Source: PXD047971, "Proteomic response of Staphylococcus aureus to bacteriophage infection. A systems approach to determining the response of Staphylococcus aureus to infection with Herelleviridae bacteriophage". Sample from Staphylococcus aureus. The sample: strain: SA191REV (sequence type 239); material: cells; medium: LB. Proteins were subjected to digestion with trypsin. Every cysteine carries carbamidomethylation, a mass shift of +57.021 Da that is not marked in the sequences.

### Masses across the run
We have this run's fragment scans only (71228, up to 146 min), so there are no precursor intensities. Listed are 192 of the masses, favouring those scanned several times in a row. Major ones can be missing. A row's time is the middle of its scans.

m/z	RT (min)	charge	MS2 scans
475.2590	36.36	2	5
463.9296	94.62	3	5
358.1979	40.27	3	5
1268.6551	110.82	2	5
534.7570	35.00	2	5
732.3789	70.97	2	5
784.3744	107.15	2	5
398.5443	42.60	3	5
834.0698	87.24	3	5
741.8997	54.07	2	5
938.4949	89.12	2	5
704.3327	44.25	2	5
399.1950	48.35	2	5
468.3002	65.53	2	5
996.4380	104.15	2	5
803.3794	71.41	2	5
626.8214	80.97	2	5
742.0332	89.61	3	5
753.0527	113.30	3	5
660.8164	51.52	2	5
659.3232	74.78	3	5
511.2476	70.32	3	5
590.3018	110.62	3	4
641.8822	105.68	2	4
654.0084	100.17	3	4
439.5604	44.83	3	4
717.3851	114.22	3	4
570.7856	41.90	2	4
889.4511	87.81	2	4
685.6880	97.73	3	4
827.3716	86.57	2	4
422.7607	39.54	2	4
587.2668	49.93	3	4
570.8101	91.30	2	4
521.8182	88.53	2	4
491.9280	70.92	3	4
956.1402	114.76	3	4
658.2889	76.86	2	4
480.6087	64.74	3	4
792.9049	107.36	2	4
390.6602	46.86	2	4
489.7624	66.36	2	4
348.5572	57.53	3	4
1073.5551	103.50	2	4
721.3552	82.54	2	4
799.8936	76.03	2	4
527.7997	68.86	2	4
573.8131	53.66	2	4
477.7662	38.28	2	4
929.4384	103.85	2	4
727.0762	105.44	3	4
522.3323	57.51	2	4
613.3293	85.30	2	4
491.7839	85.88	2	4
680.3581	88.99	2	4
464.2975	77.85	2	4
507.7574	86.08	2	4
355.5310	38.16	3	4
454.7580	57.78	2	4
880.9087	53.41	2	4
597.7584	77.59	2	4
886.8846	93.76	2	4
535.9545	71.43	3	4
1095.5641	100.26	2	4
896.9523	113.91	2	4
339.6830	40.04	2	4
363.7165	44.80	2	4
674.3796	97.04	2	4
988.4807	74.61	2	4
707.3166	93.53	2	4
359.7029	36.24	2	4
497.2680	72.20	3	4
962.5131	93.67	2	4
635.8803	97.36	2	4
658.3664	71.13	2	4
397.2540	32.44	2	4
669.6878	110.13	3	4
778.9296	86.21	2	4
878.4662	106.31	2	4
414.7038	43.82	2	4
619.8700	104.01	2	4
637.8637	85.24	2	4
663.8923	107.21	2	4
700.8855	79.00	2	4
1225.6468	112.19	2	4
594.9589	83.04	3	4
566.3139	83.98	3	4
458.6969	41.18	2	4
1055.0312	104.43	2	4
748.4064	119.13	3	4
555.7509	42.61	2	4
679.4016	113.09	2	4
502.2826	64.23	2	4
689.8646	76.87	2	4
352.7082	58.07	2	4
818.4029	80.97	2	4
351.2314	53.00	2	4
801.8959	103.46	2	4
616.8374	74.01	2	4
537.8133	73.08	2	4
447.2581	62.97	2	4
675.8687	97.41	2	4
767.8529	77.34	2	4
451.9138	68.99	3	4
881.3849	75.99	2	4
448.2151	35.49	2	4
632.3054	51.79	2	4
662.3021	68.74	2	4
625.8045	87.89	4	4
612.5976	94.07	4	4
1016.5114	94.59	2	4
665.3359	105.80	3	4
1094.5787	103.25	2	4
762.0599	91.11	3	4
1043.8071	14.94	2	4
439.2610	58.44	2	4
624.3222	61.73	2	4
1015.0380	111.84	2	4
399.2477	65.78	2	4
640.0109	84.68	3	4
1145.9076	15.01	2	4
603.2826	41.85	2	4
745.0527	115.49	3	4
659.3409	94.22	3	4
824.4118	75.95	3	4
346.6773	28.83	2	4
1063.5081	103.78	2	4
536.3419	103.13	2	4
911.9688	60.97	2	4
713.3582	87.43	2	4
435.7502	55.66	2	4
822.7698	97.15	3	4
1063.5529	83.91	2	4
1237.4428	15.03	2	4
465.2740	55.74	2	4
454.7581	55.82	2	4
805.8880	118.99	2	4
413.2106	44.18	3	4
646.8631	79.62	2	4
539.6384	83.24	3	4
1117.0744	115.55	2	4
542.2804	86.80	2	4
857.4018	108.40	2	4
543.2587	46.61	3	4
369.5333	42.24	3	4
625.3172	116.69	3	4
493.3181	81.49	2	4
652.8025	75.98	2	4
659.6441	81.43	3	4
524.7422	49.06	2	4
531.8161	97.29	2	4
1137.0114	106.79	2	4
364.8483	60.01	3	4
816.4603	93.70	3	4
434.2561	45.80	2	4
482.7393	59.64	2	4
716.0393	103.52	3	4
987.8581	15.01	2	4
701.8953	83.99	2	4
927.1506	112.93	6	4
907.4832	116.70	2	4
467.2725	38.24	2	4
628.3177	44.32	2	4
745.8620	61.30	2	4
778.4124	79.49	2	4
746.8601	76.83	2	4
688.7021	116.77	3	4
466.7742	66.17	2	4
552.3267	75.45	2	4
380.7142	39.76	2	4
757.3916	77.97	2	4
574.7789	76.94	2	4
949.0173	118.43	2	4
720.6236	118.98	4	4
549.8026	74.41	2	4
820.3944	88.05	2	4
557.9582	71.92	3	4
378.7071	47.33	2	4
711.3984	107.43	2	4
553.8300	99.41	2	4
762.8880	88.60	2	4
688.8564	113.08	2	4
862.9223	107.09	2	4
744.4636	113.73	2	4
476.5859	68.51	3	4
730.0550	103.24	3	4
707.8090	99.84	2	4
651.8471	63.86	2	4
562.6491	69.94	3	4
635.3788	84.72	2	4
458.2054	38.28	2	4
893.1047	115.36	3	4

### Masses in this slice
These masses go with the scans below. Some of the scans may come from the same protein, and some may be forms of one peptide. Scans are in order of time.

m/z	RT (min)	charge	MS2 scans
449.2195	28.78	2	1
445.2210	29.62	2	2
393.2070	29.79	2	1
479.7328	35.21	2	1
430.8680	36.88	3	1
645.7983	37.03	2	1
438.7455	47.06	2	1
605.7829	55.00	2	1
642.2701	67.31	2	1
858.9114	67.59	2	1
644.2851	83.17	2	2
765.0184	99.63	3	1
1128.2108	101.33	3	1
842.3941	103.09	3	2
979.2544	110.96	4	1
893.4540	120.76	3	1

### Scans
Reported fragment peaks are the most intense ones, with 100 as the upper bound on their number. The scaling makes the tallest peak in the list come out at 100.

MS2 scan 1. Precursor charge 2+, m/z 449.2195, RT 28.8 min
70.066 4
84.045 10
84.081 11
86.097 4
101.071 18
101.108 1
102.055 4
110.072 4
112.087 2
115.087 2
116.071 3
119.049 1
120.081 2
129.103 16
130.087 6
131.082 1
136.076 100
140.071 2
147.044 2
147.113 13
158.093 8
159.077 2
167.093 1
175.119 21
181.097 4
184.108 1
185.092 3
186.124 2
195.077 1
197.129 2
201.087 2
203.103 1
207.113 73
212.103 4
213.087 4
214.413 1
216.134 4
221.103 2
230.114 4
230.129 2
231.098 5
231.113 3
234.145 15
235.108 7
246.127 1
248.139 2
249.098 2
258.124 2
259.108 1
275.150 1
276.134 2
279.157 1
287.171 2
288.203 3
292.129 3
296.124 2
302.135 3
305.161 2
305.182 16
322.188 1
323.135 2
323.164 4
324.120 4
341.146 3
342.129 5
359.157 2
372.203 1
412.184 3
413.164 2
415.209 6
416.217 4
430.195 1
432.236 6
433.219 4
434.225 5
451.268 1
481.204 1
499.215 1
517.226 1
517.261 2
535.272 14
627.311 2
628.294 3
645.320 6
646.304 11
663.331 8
Peak annotations: 147.113 (y1), 234.145 (y2), 305.182 (y3), 434.225 (y4), 535.272 (y5), 663.331 (y6), 235.108 (b2), 129.103 (y1-H2O), 130.087 (y1-NH3), 216.134 (y2-H2O), 287.171 (y3-H2O), 416.217 (y4-H2O), 517.261 (y5-H2O), 645.320 (y6-H2O), 646.304 (y6-NH3), 323.164 (y6-H2O^2+), 207.113 (a2), 131.082 (internal-AS-CO), 159.077 (internal-AS), 201.087 (internal-EA), 203.103 (internal-TE-CO), 212.103 (internal-QT-H2O), 213.087 (internal-TE-H2O), 230.114 (internal-QT), 231.098 (internal-TE), 292.129 (internal-YQ), 302.135 (internal-TEA), 341.146 (internal-QTE-H2O), 359.157 (internal-QTE), 430.195 (internal-QTEA), 84.045 (imm(E-H2O)), 84.081 (imm(K-NH3)), 101.071 (imm(Q)), 101.108 (imm(K)), 102.055 (imm(E)), 136.076 (imm(Y))
Suggested sequence: AYQTEASK (confidence 0.99)

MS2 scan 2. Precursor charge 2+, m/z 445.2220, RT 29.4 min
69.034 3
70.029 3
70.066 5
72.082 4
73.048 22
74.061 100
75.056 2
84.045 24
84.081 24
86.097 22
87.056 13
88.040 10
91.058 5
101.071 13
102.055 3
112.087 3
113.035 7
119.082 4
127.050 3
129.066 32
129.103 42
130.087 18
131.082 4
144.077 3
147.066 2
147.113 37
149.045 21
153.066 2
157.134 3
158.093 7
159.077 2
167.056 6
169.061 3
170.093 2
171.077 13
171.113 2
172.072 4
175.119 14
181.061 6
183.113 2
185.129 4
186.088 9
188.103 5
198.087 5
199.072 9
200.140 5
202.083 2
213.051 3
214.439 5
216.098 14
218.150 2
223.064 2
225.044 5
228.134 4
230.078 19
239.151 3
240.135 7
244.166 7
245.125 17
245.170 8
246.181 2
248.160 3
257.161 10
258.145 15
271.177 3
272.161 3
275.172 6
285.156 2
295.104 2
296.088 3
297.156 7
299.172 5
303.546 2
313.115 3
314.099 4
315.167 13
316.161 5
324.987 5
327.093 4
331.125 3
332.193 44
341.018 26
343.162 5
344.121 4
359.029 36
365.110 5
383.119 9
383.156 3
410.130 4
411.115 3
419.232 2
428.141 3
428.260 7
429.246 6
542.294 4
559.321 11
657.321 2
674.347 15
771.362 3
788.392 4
Peak annotations: 147.113 (y1), 275.172 (y2), 332.193 (y3), 559.321 (y5), 674.347 (y6), 788.392 (y7), 216.098 (b2), 331.125 (b3), 129.103 (y1-H2O), 130.087 (y1-NH3), 257.161 (y2-H2O), 258.145 (y2-NH3), 315.167 (y3-NH3), 542.294 (y5-NH3), 657.321 (y6-NH3), 771.362 (y7-NH3), 198.087 (b2-H2O), 199.072 (b2-NH3), 313.115 (b3-H2O), 314.099 (b3-NH3), 428.141 (b4-NH3), 74.061 (a1), 188.103 (a2), 285.156 (internal-NLG), 299.172 (internal-LGQ), 343.162 (internal-DNL), 344.121 (internal-NDN), 84.045 (imm(Q-NH3)), 84.081 (imm(K-NH3)), 86.097 (imm(L/I)), 87.056 (imm(N)), 88.040 (imm(D)), 101.071 (imm(Q))
Suggested sequence: TNDNLGQK (confidence 0.99)

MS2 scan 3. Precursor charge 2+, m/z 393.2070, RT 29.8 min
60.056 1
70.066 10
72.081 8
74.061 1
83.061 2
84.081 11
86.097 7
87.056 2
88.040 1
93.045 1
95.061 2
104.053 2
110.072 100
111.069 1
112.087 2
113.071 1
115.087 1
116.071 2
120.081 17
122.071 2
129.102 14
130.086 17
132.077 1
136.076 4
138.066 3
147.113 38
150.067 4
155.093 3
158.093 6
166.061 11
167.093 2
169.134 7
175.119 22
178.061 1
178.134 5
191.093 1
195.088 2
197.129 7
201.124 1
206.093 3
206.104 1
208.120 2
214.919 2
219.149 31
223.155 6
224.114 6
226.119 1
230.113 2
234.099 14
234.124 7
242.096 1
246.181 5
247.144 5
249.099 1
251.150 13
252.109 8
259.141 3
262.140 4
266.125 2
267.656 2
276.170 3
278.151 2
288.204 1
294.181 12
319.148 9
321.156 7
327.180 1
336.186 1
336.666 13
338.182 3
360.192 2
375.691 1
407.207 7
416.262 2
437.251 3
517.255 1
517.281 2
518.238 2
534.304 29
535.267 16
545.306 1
Peak annotations: 175.119 (y1), 338.182 (y2), 437.251 (y3), 534.304 (y4), 267.656 (y4^2+), 336.186 (y5^2+), 252.109 (b3), 158.093 (y1-NH3), 321.156 (y2-NH3), 517.281 (y4-NH3), 259.141 (y4-NH3^2+), 234.099 (b3-H2O), 87.056 (a2), 224.114 (a3), 167.093 (internal-GH-CO), 169.134 (internal-PV-CO), 195.088 (internal-GH), 197.129 (internal-PV), 360.192 (internal-PVY), 70.066 (imm(P)), 72.081 (imm(V)), 110.072 (imm(H)), 112.087 (imm(R-NH3)), 136.076 (imm(Y))
Suggested sequence: GGHPVYR (confidence 0.99)

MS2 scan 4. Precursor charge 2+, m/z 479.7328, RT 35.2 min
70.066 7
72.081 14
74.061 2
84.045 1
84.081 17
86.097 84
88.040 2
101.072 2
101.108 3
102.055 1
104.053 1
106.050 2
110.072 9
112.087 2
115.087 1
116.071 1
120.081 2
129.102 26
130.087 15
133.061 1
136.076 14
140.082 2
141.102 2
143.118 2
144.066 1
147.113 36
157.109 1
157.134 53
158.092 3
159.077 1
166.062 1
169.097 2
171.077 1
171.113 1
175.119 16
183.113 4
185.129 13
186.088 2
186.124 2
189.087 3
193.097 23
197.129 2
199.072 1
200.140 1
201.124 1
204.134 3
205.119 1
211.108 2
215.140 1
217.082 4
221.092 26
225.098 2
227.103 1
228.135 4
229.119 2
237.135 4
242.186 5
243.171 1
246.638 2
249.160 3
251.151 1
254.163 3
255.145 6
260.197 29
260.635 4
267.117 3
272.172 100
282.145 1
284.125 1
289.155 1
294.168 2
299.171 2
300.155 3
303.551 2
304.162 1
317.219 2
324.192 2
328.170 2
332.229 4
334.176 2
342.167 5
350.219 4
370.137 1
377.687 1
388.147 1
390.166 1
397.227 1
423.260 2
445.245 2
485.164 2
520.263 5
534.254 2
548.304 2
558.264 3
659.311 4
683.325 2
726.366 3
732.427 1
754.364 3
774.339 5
Peak annotations: 175.119 (y1), 272.172 (y2), 558.264 (y5), 659.311 (y6), 774.339 (y7), 185.129 (b2), 300.155 (b3), 157.109 (y1-H2O), 158.092 (y1-NH3), 254.163 (y2-H2O), 255.145 (y2-NH3), 282.145 (b3-H2O), 157.134 (a2), 159.077 (internal-TG), 189.087 (internal-DT-CO), 199.072 (internal-DT-H2O), 201.124 (internal-LD-CO), 217.082 (internal-DT), 229.119 (internal-LD), 388.147 (internal-DTGN), 70.066 (imm(P)), 74.061 (imm(T)), 86.097 (imm(L/I)), 88.040 (imm(D)), 112.087 (imm(R-NH3))
Suggested sequence: ALDTGNDPR (confidence 0.95)

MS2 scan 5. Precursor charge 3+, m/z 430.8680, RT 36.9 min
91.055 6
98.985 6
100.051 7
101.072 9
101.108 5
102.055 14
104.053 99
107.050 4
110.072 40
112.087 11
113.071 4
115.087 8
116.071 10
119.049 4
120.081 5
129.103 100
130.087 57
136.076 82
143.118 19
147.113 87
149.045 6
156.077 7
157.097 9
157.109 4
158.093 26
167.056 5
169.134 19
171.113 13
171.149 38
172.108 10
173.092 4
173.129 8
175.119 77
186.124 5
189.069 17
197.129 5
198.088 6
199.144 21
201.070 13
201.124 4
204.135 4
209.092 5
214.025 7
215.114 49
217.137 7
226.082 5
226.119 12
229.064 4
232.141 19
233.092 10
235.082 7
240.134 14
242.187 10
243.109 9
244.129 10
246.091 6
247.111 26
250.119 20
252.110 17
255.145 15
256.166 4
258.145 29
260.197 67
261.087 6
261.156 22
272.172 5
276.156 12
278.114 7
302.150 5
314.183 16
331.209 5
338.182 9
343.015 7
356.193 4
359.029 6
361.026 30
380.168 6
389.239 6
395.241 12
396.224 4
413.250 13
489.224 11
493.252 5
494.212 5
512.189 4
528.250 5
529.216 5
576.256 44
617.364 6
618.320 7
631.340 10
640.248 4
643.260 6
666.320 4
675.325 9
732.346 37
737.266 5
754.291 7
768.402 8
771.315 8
Peak annotations: 147.113 (y1), 276.156 (y2), 389.239 (y3), 631.340 (y5), 768.402 (y6), 246.091 (b2), 129.103 (y1-H2O), 130.087 (y1-NH3), 258.145 (y2-H2O), 229.064 (b2-NH3), 356.193 (internal-NQI), 380.168 (internal-HNQ), 493.252 (internal-HNQI), 494.212 (internal-NHNQ), 529.216 (internal-NYNH), 101.072 (imm(Q)), 101.108 (imm(K)), 102.055 (imm(E)), 104.053 (imm(M)), 110.072 (imm(H)), 136.076 (imm(Y))
Suggested sequence: MNYNHNQIEK (confidence 0.99)

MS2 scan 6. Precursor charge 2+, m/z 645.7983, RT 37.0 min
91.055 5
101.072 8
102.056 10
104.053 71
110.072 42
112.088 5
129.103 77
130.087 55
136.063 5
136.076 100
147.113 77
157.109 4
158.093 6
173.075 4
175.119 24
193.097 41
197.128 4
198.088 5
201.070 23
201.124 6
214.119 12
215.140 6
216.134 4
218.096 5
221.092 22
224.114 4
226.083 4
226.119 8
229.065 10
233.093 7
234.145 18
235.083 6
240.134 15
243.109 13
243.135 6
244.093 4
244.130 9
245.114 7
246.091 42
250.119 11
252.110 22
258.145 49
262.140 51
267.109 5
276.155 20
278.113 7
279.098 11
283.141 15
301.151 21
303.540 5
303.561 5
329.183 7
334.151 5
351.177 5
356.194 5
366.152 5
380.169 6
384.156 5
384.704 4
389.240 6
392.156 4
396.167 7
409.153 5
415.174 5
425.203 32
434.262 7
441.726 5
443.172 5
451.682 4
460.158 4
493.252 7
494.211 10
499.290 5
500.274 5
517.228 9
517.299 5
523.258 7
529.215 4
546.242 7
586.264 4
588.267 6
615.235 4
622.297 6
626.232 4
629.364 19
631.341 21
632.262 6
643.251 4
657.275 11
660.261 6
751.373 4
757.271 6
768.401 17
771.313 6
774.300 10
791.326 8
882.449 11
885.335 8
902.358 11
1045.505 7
Same neutral mass as scan 5, at another charge and at about the same time. The peaks in common include that scan's b2, y1, y2, y3, y5 and y6.
Peak annotations: 147.113 (y1), 276.155 (y2), 389.240 (y3), 517.299 (y4), 631.341 (y5), 768.401 (y6), 384.704 (y6^2+), 882.449 (y7), 441.726 (y7^2+), 1045.505 (y8), 523.258 (y8^2+), 246.091 (b2), 409.153 (b3), 660.261 (b5), 774.300 (b6), 902.358 (b7), 451.682 (b7^2+), 129.103 (y1-H2O), 130.087 (y1-NH3), 258.145 (y2-H2O), 499.290 (y4-H2O), 500.274 (y4-NH3), 751.373 (y6-NH3), 229.065 (b2-NH3), 757.271 (b6-NH3), 885.335 (b7-NH3), 443.172 (b7-NH3^2+), 218.096 (a2), 632.262 (a5), 215.140 (internal-IE-CO), 224.114 (internal-NH-CO), 243.109 (internal-NQ), 243.135 (internal-IE), 250.119 (internal-NY-CO), 252.110 (internal-NH), 278.113 (internal-NY), 356.194 (internal-NQI), 366.152 (internal-NHN), 380.169 (internal-HNQ), 392.156 (internal-NYN), 415.174 (internal-YNH), 493.252 (internal-HNQI), 494.211 (internal-NHNQ), 529.215 (internal-NYNH), 101.072 (imm(Q)), 102.056 (imm(E)), 104.053 (imm(M)), 110.072 (imm(H)), 136.076 (imm(Y))
Suggested sequence: MNYNHNQIEK (confidence 0.99)

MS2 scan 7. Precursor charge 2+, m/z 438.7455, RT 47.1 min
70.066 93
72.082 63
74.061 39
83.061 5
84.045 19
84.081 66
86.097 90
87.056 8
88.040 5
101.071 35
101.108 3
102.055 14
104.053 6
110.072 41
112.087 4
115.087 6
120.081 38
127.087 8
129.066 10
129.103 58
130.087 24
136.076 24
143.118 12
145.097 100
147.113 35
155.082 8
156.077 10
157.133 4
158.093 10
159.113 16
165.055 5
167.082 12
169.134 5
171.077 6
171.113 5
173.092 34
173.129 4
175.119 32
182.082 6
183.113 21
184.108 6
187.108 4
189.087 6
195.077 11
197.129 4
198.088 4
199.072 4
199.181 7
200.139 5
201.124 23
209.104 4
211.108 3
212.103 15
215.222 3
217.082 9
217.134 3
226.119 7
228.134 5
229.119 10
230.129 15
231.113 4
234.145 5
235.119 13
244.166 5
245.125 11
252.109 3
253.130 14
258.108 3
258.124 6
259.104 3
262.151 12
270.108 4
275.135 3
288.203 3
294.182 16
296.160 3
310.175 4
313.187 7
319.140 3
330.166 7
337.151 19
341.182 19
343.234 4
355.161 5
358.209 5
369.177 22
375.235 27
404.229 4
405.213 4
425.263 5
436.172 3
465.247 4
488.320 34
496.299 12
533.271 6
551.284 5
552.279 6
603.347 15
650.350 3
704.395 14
Peak annotations: 175.119 (y1), 262.151 (y2), 375.235 (y3), 488.320 (y4), 603.347 (y5), 704.395 (y6), 173.092 (b2), 158.093 (y1-NH3), 245.125 (y2-NH3), 358.209 (y3-NH3), 155.082 (b2-H2O), 74.061 (a1), 145.097 (a2), 330.166 (internal-TDI), 86.097 (imm(L/I)), 88.040 (imm(D)), 112.087 (imm(R-NH3))
Suggested sequence: TATDIISR (confidence 0.90)

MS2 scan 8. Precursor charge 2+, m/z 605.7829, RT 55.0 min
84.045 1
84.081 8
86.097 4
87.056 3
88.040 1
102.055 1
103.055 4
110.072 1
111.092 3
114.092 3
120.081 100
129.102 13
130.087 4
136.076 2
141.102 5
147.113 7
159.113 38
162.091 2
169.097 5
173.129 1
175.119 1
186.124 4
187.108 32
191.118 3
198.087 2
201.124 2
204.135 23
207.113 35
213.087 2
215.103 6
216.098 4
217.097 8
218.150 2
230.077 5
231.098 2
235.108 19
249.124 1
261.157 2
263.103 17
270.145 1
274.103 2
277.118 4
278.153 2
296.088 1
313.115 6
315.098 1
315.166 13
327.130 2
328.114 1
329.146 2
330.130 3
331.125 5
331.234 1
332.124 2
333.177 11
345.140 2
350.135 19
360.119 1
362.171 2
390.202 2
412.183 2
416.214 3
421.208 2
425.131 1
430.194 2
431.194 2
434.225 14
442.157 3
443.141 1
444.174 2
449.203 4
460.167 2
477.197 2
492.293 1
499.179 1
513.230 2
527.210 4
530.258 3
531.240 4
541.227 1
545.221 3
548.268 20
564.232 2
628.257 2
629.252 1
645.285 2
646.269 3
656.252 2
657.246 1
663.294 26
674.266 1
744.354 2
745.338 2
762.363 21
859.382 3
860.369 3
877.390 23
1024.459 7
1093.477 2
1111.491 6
Peak annotations: 147.113 (y1), 204.135 (y2), 333.177 (y3), 434.225 (y4), 762.363 (y7), 877.390 (y8), 1024.459 (y9), 1111.491 (y10), 187.108 (b2), 449.203 (b4), 548.268 (b5), 663.294 (b6), 129.102 (y1-H2O), 130.087 (y1-NH3), 186.124 (y2-H2O), 315.166 (y3-H2O), 416.214 (y4-H2O), 531.240 (y5-NH3), 646.269 (y6-NH3), 744.354 (y7-H2O), 745.338 (y7-NH3), 859.382 (y8-H2O), 430.194 (y8-H2O^2+), 1093.477 (y10-H2O), 169.097 (b2-H2O), 431.194 (b4-H2O), 530.258 (b5-H2O), 645.285 (b6-H2O), 159.113 (a2), 421.208 (a4), 198.087 (internal-NT-H2O), 207.113 (internal-SF-CO), 213.087 (internal-TE-H2O), 215.103 (internal-DV), 216.098 (internal-NT), 217.097 (internal-SF-H2O), 230.077 (internal-DN), 231.098 (internal-TE), 235.108 (internal-SF), 263.103 (internal-FD), 313.115 (internal-DNT-H2O), 327.130 (internal-NTE-H2O), 329.146 (internal-VDN), 330.130 (internal-DVD), 331.125 (internal-DNT), 332.124 (internal-SFD-H2O), 345.140 (internal-NTE), 350.135 (internal-SFD), 362.171 (internal-FDV), 444.174 (internal-DVDN), 460.167 (internal-DNTE), 477.197 (internal-FDVD), 84.045 (imm(E-H2O)), 84.081 (imm(K-NH3)), 87.056 (imm(N)), 88.040 (imm(D)), 102.055 (imm(E)), 120.081 (imm(F))
Suggested sequence: VSFDVDNTEGK (confidence 0.99)

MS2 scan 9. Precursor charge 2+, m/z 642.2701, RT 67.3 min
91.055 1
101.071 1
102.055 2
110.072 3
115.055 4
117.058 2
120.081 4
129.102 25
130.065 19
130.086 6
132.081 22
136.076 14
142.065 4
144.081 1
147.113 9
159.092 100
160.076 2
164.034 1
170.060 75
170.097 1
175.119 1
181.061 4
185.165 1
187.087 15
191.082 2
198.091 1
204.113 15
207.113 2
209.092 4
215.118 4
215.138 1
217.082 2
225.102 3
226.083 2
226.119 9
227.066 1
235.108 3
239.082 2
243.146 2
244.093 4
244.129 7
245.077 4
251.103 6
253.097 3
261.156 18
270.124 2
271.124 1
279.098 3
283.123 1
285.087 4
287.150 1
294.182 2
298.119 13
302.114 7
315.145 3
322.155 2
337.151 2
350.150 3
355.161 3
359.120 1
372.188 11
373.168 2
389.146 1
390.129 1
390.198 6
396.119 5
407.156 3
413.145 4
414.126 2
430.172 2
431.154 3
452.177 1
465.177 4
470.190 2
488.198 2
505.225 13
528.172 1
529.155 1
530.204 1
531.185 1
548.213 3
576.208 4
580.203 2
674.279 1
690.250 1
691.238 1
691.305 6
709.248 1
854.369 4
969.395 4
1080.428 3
Peak annotations: 147.113 (y1), 261.156 (y2), 390.198 (y3), 505.225 (y4), 691.305 (y5), 854.369 (y6), 969.395 (y7), 315.145 (b2), 430.172 (b3), 129.102 (y1-H2O), 130.086 (y1-NH3), 243.146 (y2-H2O), 244.129 (y2-NH3), 372.188 (y3-H2O), 373.168 (y3-NH3), 488.198 (y4-NH3), 674.279 (y5-NH3), 337.151 (y5-H2O^2+), 1080.428 (y8-NH3), 298.119 (b2-NH3), 413.145 (b3-NH3), 576.208 (b4-NH3), 287.150 (a2), 217.082 (internal-DE-CO), 227.066 (internal-DE-H2O), 244.093 (internal-QD), 245.077 (internal-DE), 251.103 (internal-DY-CO), 279.098 (internal-DY), 302.114 (internal-WD), 322.155 (internal-YW-CO), 350.150 (internal-YW), 359.120 (internal-DEN), 407.156 (internal-QDY), 431.154 (internal-WDE), 465.177 (internal-DYW), 580.203 (internal-DYWD), 101.071 (imm(Q)), 102.055 (imm(E)), 136.076 (imm(Y)), 159.092 (imm(W))
Suggested sequence: WQDYWDENK (confidence 0.99)

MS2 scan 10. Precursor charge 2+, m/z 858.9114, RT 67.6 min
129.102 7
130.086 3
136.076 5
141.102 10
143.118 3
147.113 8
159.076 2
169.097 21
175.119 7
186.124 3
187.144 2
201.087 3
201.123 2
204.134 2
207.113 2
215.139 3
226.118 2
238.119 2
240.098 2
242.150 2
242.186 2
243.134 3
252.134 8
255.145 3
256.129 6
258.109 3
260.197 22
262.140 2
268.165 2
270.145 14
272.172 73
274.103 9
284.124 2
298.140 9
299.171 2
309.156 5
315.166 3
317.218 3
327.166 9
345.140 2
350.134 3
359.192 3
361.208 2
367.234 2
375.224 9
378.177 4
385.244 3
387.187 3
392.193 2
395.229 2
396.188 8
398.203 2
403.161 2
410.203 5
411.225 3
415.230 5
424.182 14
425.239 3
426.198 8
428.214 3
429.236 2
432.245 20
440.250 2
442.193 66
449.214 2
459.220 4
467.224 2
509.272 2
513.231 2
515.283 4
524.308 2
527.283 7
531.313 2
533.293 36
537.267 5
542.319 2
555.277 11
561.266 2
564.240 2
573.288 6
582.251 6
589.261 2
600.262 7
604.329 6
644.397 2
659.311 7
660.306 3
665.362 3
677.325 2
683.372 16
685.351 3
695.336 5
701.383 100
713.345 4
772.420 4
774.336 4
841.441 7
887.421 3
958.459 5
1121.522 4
Relative to scan 4, this peptide measures about 758.36 Da heavier. Recurring here: that scan's y1, y2, y6 and y7.
Peak annotations: 175.119 (y1), 272.172 (y2), 659.311 (y6), 774.336 (y7), 887.421 (y8), 958.459 (y9), 1121.522 (y10), 561.266 (y10^2+), 268.165 (b3), 255.145 (y2-NH3), 143.118 (a2), 136.076 (imm(Y))
Suggested sequence: GLPAEQYALDTGNDPR (confidence 0.99)

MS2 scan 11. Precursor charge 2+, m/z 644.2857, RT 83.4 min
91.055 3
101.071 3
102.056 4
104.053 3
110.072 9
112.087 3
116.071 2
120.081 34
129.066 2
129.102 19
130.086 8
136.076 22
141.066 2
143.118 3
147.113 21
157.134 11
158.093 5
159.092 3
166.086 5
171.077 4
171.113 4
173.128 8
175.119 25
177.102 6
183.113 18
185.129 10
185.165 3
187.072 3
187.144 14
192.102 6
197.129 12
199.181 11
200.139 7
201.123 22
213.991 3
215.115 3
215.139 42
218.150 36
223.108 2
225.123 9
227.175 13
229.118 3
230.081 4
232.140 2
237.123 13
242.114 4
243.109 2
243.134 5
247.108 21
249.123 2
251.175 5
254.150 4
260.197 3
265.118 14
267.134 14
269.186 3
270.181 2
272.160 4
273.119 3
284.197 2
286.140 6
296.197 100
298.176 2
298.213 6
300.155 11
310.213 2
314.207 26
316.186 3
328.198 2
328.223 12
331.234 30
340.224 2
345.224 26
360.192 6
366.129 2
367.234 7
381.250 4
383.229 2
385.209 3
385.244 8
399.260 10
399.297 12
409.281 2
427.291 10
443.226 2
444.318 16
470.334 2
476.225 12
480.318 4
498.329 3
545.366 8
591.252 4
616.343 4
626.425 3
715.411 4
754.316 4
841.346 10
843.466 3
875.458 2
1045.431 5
Peak annotations: 175.119 (y1), 476.225 (y3), 591.252 (y4), 754.316 (y5), 841.346 (y6), 1045.431 (y8), 243.134 (b2), 300.155 (b3), 158.093 (y1-NH3), 273.119 (y2-NH3), 225.123 (b2-H2O), 102.056 (a1), 215.139 (a2), 272.160 (a3), 366.129 (internal-SYD), 112.087 (imm(R-NH3)), 120.081 (imm(F)), 136.076 (imm(Y)), 159.092 (imm(W))
Suggested sequence: ELGFSYDWDR (confidence 0.99)

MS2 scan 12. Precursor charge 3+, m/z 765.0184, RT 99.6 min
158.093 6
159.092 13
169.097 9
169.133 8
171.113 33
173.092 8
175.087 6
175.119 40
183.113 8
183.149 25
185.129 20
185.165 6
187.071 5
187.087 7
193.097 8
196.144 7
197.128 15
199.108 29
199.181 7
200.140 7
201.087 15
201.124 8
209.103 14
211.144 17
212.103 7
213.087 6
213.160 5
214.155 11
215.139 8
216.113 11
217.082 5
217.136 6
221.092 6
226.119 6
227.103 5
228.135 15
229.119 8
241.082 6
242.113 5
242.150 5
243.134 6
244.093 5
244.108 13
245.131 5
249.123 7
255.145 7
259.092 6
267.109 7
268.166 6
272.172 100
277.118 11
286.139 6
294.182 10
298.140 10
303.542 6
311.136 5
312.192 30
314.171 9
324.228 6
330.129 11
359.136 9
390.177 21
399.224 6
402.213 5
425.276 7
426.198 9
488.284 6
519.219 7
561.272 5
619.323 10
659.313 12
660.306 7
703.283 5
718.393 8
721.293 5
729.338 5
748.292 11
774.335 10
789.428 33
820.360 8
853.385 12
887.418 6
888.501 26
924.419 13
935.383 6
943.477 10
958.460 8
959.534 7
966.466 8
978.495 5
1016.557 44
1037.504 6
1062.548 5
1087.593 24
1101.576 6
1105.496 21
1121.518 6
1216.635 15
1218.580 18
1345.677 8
Compared with scan 10, the neutral mass is about 576.23 Da heavier. Shared peaks include that scan's y1, y2, y6, y7, y8, y9, y10 and y10^2+.
Peak annotations: 175.119 (y1), 272.172 (y2), 659.313 (y6), 774.335 (y7), 887.418 (y8), 958.460 (y9), 1121.518 (y10), 561.272 (y10^2+), 244.108 (b2), 359.136 (b3), 158.093 (y1-NH3), 255.145 (y2-NH3), 729.338 (b7-H2O), 216.113 (a2), 268.166 (internal-GLP), 298.140 (internal-PAE), 426.198 (internal-PAEQ), 159.092 (imm(W))
Suggested sequence: GWDAFGLPAEQYALDTGNDPR (confidence 0.90)

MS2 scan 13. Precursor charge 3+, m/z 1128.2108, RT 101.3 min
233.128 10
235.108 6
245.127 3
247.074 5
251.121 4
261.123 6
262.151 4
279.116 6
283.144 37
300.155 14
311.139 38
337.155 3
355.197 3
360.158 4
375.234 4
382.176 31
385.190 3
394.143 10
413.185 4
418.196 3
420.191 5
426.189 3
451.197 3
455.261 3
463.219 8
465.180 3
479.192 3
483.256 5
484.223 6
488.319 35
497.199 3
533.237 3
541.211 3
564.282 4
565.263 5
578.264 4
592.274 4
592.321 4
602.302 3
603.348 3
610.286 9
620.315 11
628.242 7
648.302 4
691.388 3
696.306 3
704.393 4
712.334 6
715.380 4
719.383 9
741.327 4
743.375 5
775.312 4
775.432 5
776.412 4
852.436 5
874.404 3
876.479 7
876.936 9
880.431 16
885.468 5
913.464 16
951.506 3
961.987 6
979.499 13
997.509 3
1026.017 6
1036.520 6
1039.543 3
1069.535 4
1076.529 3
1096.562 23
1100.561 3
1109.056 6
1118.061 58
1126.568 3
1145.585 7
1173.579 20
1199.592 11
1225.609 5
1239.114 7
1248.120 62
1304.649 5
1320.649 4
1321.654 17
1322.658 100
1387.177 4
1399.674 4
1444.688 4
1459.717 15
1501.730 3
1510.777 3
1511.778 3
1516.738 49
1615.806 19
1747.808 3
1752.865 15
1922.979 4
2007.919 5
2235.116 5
Against scan 7, this peptide measures about 2506.13 Da heavier. Recurring here: scan 7's y2, y3, y4, y5 and y6.
Peak annotations: 262.151 (y2), 375.234 (y3), 488.319 (y4), 603.348 (y5), 704.393 (y6), 775.432 (y7), 876.479 (y8), 1039.543 (y9), 1096.562 (y10), 1225.609 (y11), 1322.658 (y12), 1459.717 (y13), 1516.738 (y14), 1615.806 (y15), 1752.865 (y16), 876.936 (y16^2+), 1922.979 (y18), 961.987 (y18^2+), 997.509 (y19^2+), 1026.017 (y20^2+), 1069.535 (y21^2+), 2235.116 (y22), 1118.061 (y22^2+), 1199.592 (y23^2+), 1248.120 (y24^2+), 1321.654 (y25^2+), 1387.177 (y26^2+), 1444.688 (y27^2+), 311.139 (b2), 382.176 (b3), 610.286 (b5), 741.327 (b6), 245.127 (y2-NH3), 1304.649 (y12-H2O), 1109.056 (y22-H2O^2+), 1239.114 (y24-H2O^2+), 592.274 (b5-H2O), 283.144 (a2), 233.128 (internal-PY-CO), 235.108 (internal-YA), 247.074 (internal-DM), 251.121 (internal-MF-CO), 261.123 (internal-PY), 279.116 (internal-MF), 300.155 (internal-ALD), 360.158 (internal-LDM), 394.143 (internal-DMF), 463.219 (internal-YALD), 483.256 (internal-PSGAGL)
Suggested sequence: FYALDMFPYPSGAGLHVGHPEGYTATDIISR (confidence 0.99)

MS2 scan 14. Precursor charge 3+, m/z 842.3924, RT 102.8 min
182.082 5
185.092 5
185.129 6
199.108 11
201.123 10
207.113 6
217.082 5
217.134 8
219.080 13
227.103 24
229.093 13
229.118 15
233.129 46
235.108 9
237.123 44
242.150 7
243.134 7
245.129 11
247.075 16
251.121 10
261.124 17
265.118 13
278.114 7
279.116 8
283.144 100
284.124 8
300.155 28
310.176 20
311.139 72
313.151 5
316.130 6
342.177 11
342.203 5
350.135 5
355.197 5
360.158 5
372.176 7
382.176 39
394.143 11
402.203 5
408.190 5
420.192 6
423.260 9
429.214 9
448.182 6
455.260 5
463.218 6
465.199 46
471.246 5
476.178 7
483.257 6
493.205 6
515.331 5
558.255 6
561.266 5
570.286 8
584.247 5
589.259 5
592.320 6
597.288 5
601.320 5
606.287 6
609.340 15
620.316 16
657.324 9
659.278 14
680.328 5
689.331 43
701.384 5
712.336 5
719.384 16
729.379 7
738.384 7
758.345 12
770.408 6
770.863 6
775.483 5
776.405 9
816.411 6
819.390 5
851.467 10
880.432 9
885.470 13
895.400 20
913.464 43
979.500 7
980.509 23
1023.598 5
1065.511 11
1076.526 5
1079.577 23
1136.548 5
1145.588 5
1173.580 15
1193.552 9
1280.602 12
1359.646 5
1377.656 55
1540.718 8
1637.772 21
Compared with scan 13, this peptide measures about 857.46 Da lighter. Recurring here: that scan's b2 and b3. Shifted by that mass: scan 13's y9 to 182.082 (y1 here), y12 to 465.199 (y4 here), y14 to 659.278 (y6 here), y15 to 758.345 (y7 here), y16 to 895.400 (y8 here).
Peak annotations: 182.082 (y1), 465.199 (y4), 659.278 (y6), 758.345 (y7), 895.400 (y8), 1065.511 (y10), 1136.548 (y11), 597.288 (y12^2+), 1280.602 (y13), 1377.656 (y14), 689.331 (y14^2+), 1540.718 (y15), 770.863 (y15^2+), 1637.772 (y16), 819.390 (y16^2+), 311.139 (b2), 382.176 (b3), 350.135 (y3-H2O), 584.247 (y5-H2O), 1359.646 (y14-H2O), 680.328 (y14-H2O^2+), 283.144 (a2), 242.150 (internal-AGL), 284.124 (internal-PEG), 300.155 (internal-ALD), 313.151 (internal-PSGA), 360.158 (internal-LDM), 394.143 (internal-DMF), 408.190 (internal-FPY), 463.218 (internal-YALD), 483.257 (internal-PSGAGL)
Suggested sequence: FYALDMFPYPSGAGLHVGHPEGY (confidence 0.99)

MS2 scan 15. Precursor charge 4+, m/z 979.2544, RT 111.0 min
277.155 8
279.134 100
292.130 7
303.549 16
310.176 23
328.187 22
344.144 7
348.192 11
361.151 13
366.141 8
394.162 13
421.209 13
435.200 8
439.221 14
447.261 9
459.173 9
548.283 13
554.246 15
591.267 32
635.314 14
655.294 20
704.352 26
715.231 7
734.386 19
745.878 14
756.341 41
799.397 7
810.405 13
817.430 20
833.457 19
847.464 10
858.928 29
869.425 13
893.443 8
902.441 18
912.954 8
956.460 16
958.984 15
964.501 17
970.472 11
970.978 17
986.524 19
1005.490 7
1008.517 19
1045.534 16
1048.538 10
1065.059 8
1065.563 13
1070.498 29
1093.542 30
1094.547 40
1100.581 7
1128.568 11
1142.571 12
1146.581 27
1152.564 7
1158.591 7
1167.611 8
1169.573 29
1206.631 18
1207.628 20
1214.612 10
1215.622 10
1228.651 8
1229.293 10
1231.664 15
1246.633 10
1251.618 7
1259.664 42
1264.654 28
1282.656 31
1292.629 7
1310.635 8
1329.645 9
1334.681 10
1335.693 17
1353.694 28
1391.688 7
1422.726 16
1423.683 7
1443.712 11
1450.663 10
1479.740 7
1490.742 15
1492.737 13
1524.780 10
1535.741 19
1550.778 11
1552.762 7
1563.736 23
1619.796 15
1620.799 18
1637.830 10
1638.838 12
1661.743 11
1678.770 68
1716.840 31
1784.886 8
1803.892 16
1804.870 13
Peak annotations: 310.176 (y2), 439.221 (y3), 554.246 (y4), 655.294 (y5), 756.341 (y6), 869.425 (y7), 956.460 (y8), 1070.498 (y9), 1169.573 (y10), 1282.656 (y11), 1353.694 (y12), 1490.742 (y13), 745.878 (y13^2+), 1619.796 (y14), 810.405 (y14^2+), 1716.840 (y15), 858.928 (y15^2+), 1803.892 (y16), 902.441 (y16^2+), 958.984 (y17^2+), 1008.517 (y18^2+), 1065.059 (y19^2+), 328.187 (b3), 833.457 (b7), 1045.534 (b9), 1146.581 (b10), 1259.664 (b11), 1422.726 (b12), 1479.740 (b13), 1550.778 (b14), 1637.830 (b15), 1784.886 (b16), 986.524 (b27^3+), 421.209 (y3-H2O), 1264.654 (y11-H2O), 1335.693 (y12-H2O), 893.443 (y16-H2O^2+), 1128.568 (b10-H2O), 1620.799 (b15-NH3), 1231.664 (a11), 277.155 (internal-IY), 292.130 (internal-YGA), 348.192 (internal-VFT), 435.200 (internal-PEHA), 447.261 (internal-SFLV), 548.283 (internal-PEHAL), 1065.563 (y19^2+ isotope), 1638.838 (b15 isotope)
Suggested sequence: VEVFTTRPDTIYGASFLVLSPEHALVNSITTDEYK isolated at M+1 (confidence 0.90)

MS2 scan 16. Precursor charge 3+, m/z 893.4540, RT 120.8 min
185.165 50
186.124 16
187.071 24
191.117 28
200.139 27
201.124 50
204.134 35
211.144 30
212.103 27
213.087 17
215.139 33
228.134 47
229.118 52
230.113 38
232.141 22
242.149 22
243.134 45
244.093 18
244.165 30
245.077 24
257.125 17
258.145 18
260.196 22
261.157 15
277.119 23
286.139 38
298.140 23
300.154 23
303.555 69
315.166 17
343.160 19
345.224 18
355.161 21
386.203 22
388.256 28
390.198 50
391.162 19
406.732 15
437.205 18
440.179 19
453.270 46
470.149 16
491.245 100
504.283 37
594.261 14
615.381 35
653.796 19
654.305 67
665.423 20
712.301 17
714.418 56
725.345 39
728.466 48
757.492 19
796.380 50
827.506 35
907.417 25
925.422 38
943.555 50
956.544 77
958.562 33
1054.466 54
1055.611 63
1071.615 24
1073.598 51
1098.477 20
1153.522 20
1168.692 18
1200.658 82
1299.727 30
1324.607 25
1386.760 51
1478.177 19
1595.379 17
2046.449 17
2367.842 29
Peak annotations: 204.134 (y2), 390.198 (y4), 491.245 (y5), 654.305 (y6), 725.345 (y7), 796.380 (y8), 925.422 (y9), 1054.466 (y10), 1153.522 (y11), 1324.607 (y13), 504.283 (b4), 714.418 (b6), 827.506 (b7), 956.544 (b8), 1055.611 (b9), 1168.692 (b10), 186.124 (y2-H2O), 315.166 (y3-H2O), 907.417 (y9-H2O), 653.796 (y13-H2O^2+), 244.093 (internal-EGG), 300.154 (internal-IEG), 343.160 (internal-NVE), 453.270 (internal-PIIE), 665.423 (internal-PIIEVI)
Suggested sequence: KFDLPIIEVIEGGNVEEAAYTGEGK (confidence 0.99)

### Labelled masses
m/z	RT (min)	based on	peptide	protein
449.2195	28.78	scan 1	AYQTEASK	leuS
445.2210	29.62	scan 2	TNDNLGQK	leuS
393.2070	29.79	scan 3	GGHPVYR	leuS
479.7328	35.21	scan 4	ALDTGNDPR	leuS
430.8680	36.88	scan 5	MNYNHNQIEK	leuS
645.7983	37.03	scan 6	MNYNHNQIEK	leuS
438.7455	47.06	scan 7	TATDIISR	leuS
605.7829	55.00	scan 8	VSFDVDNTEGK	leuS
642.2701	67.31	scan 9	WQDYWDENK	leuS
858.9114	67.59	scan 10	GLPAEQYALDTGNDPR	leuS
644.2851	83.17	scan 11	ELGFSYDWDR	leuS
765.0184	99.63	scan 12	GWDAFGLPAEQYALDTGNDPR	leuS
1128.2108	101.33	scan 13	FYALDMFPYPSGAGLHVGHPEGYTATDIISR	leuS
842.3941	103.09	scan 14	FYALDMFPYPSGAGLHVGHPEGY	leuS
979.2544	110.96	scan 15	VEVFTTRPDTIYGASFLVLSPEHALVNSITTDEYK isolated at M+1	-
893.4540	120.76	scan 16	KFDLPIIEVIEGGNVEEAAYTGEGK	leuS

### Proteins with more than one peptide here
- Scans 1, 2, 3, 4, 5, 6, 7, 8, 9, 10, 11, 12, 13, 14 and 16: 14 peptides of Leucine--tRNA ligase (leuS, P67512). These scans cover residues 1-10, 12-20, 24-31, 33-63, 77-97, 113-122, 178-184, 230-240, 280-287 and 351-375 of its 804 residues.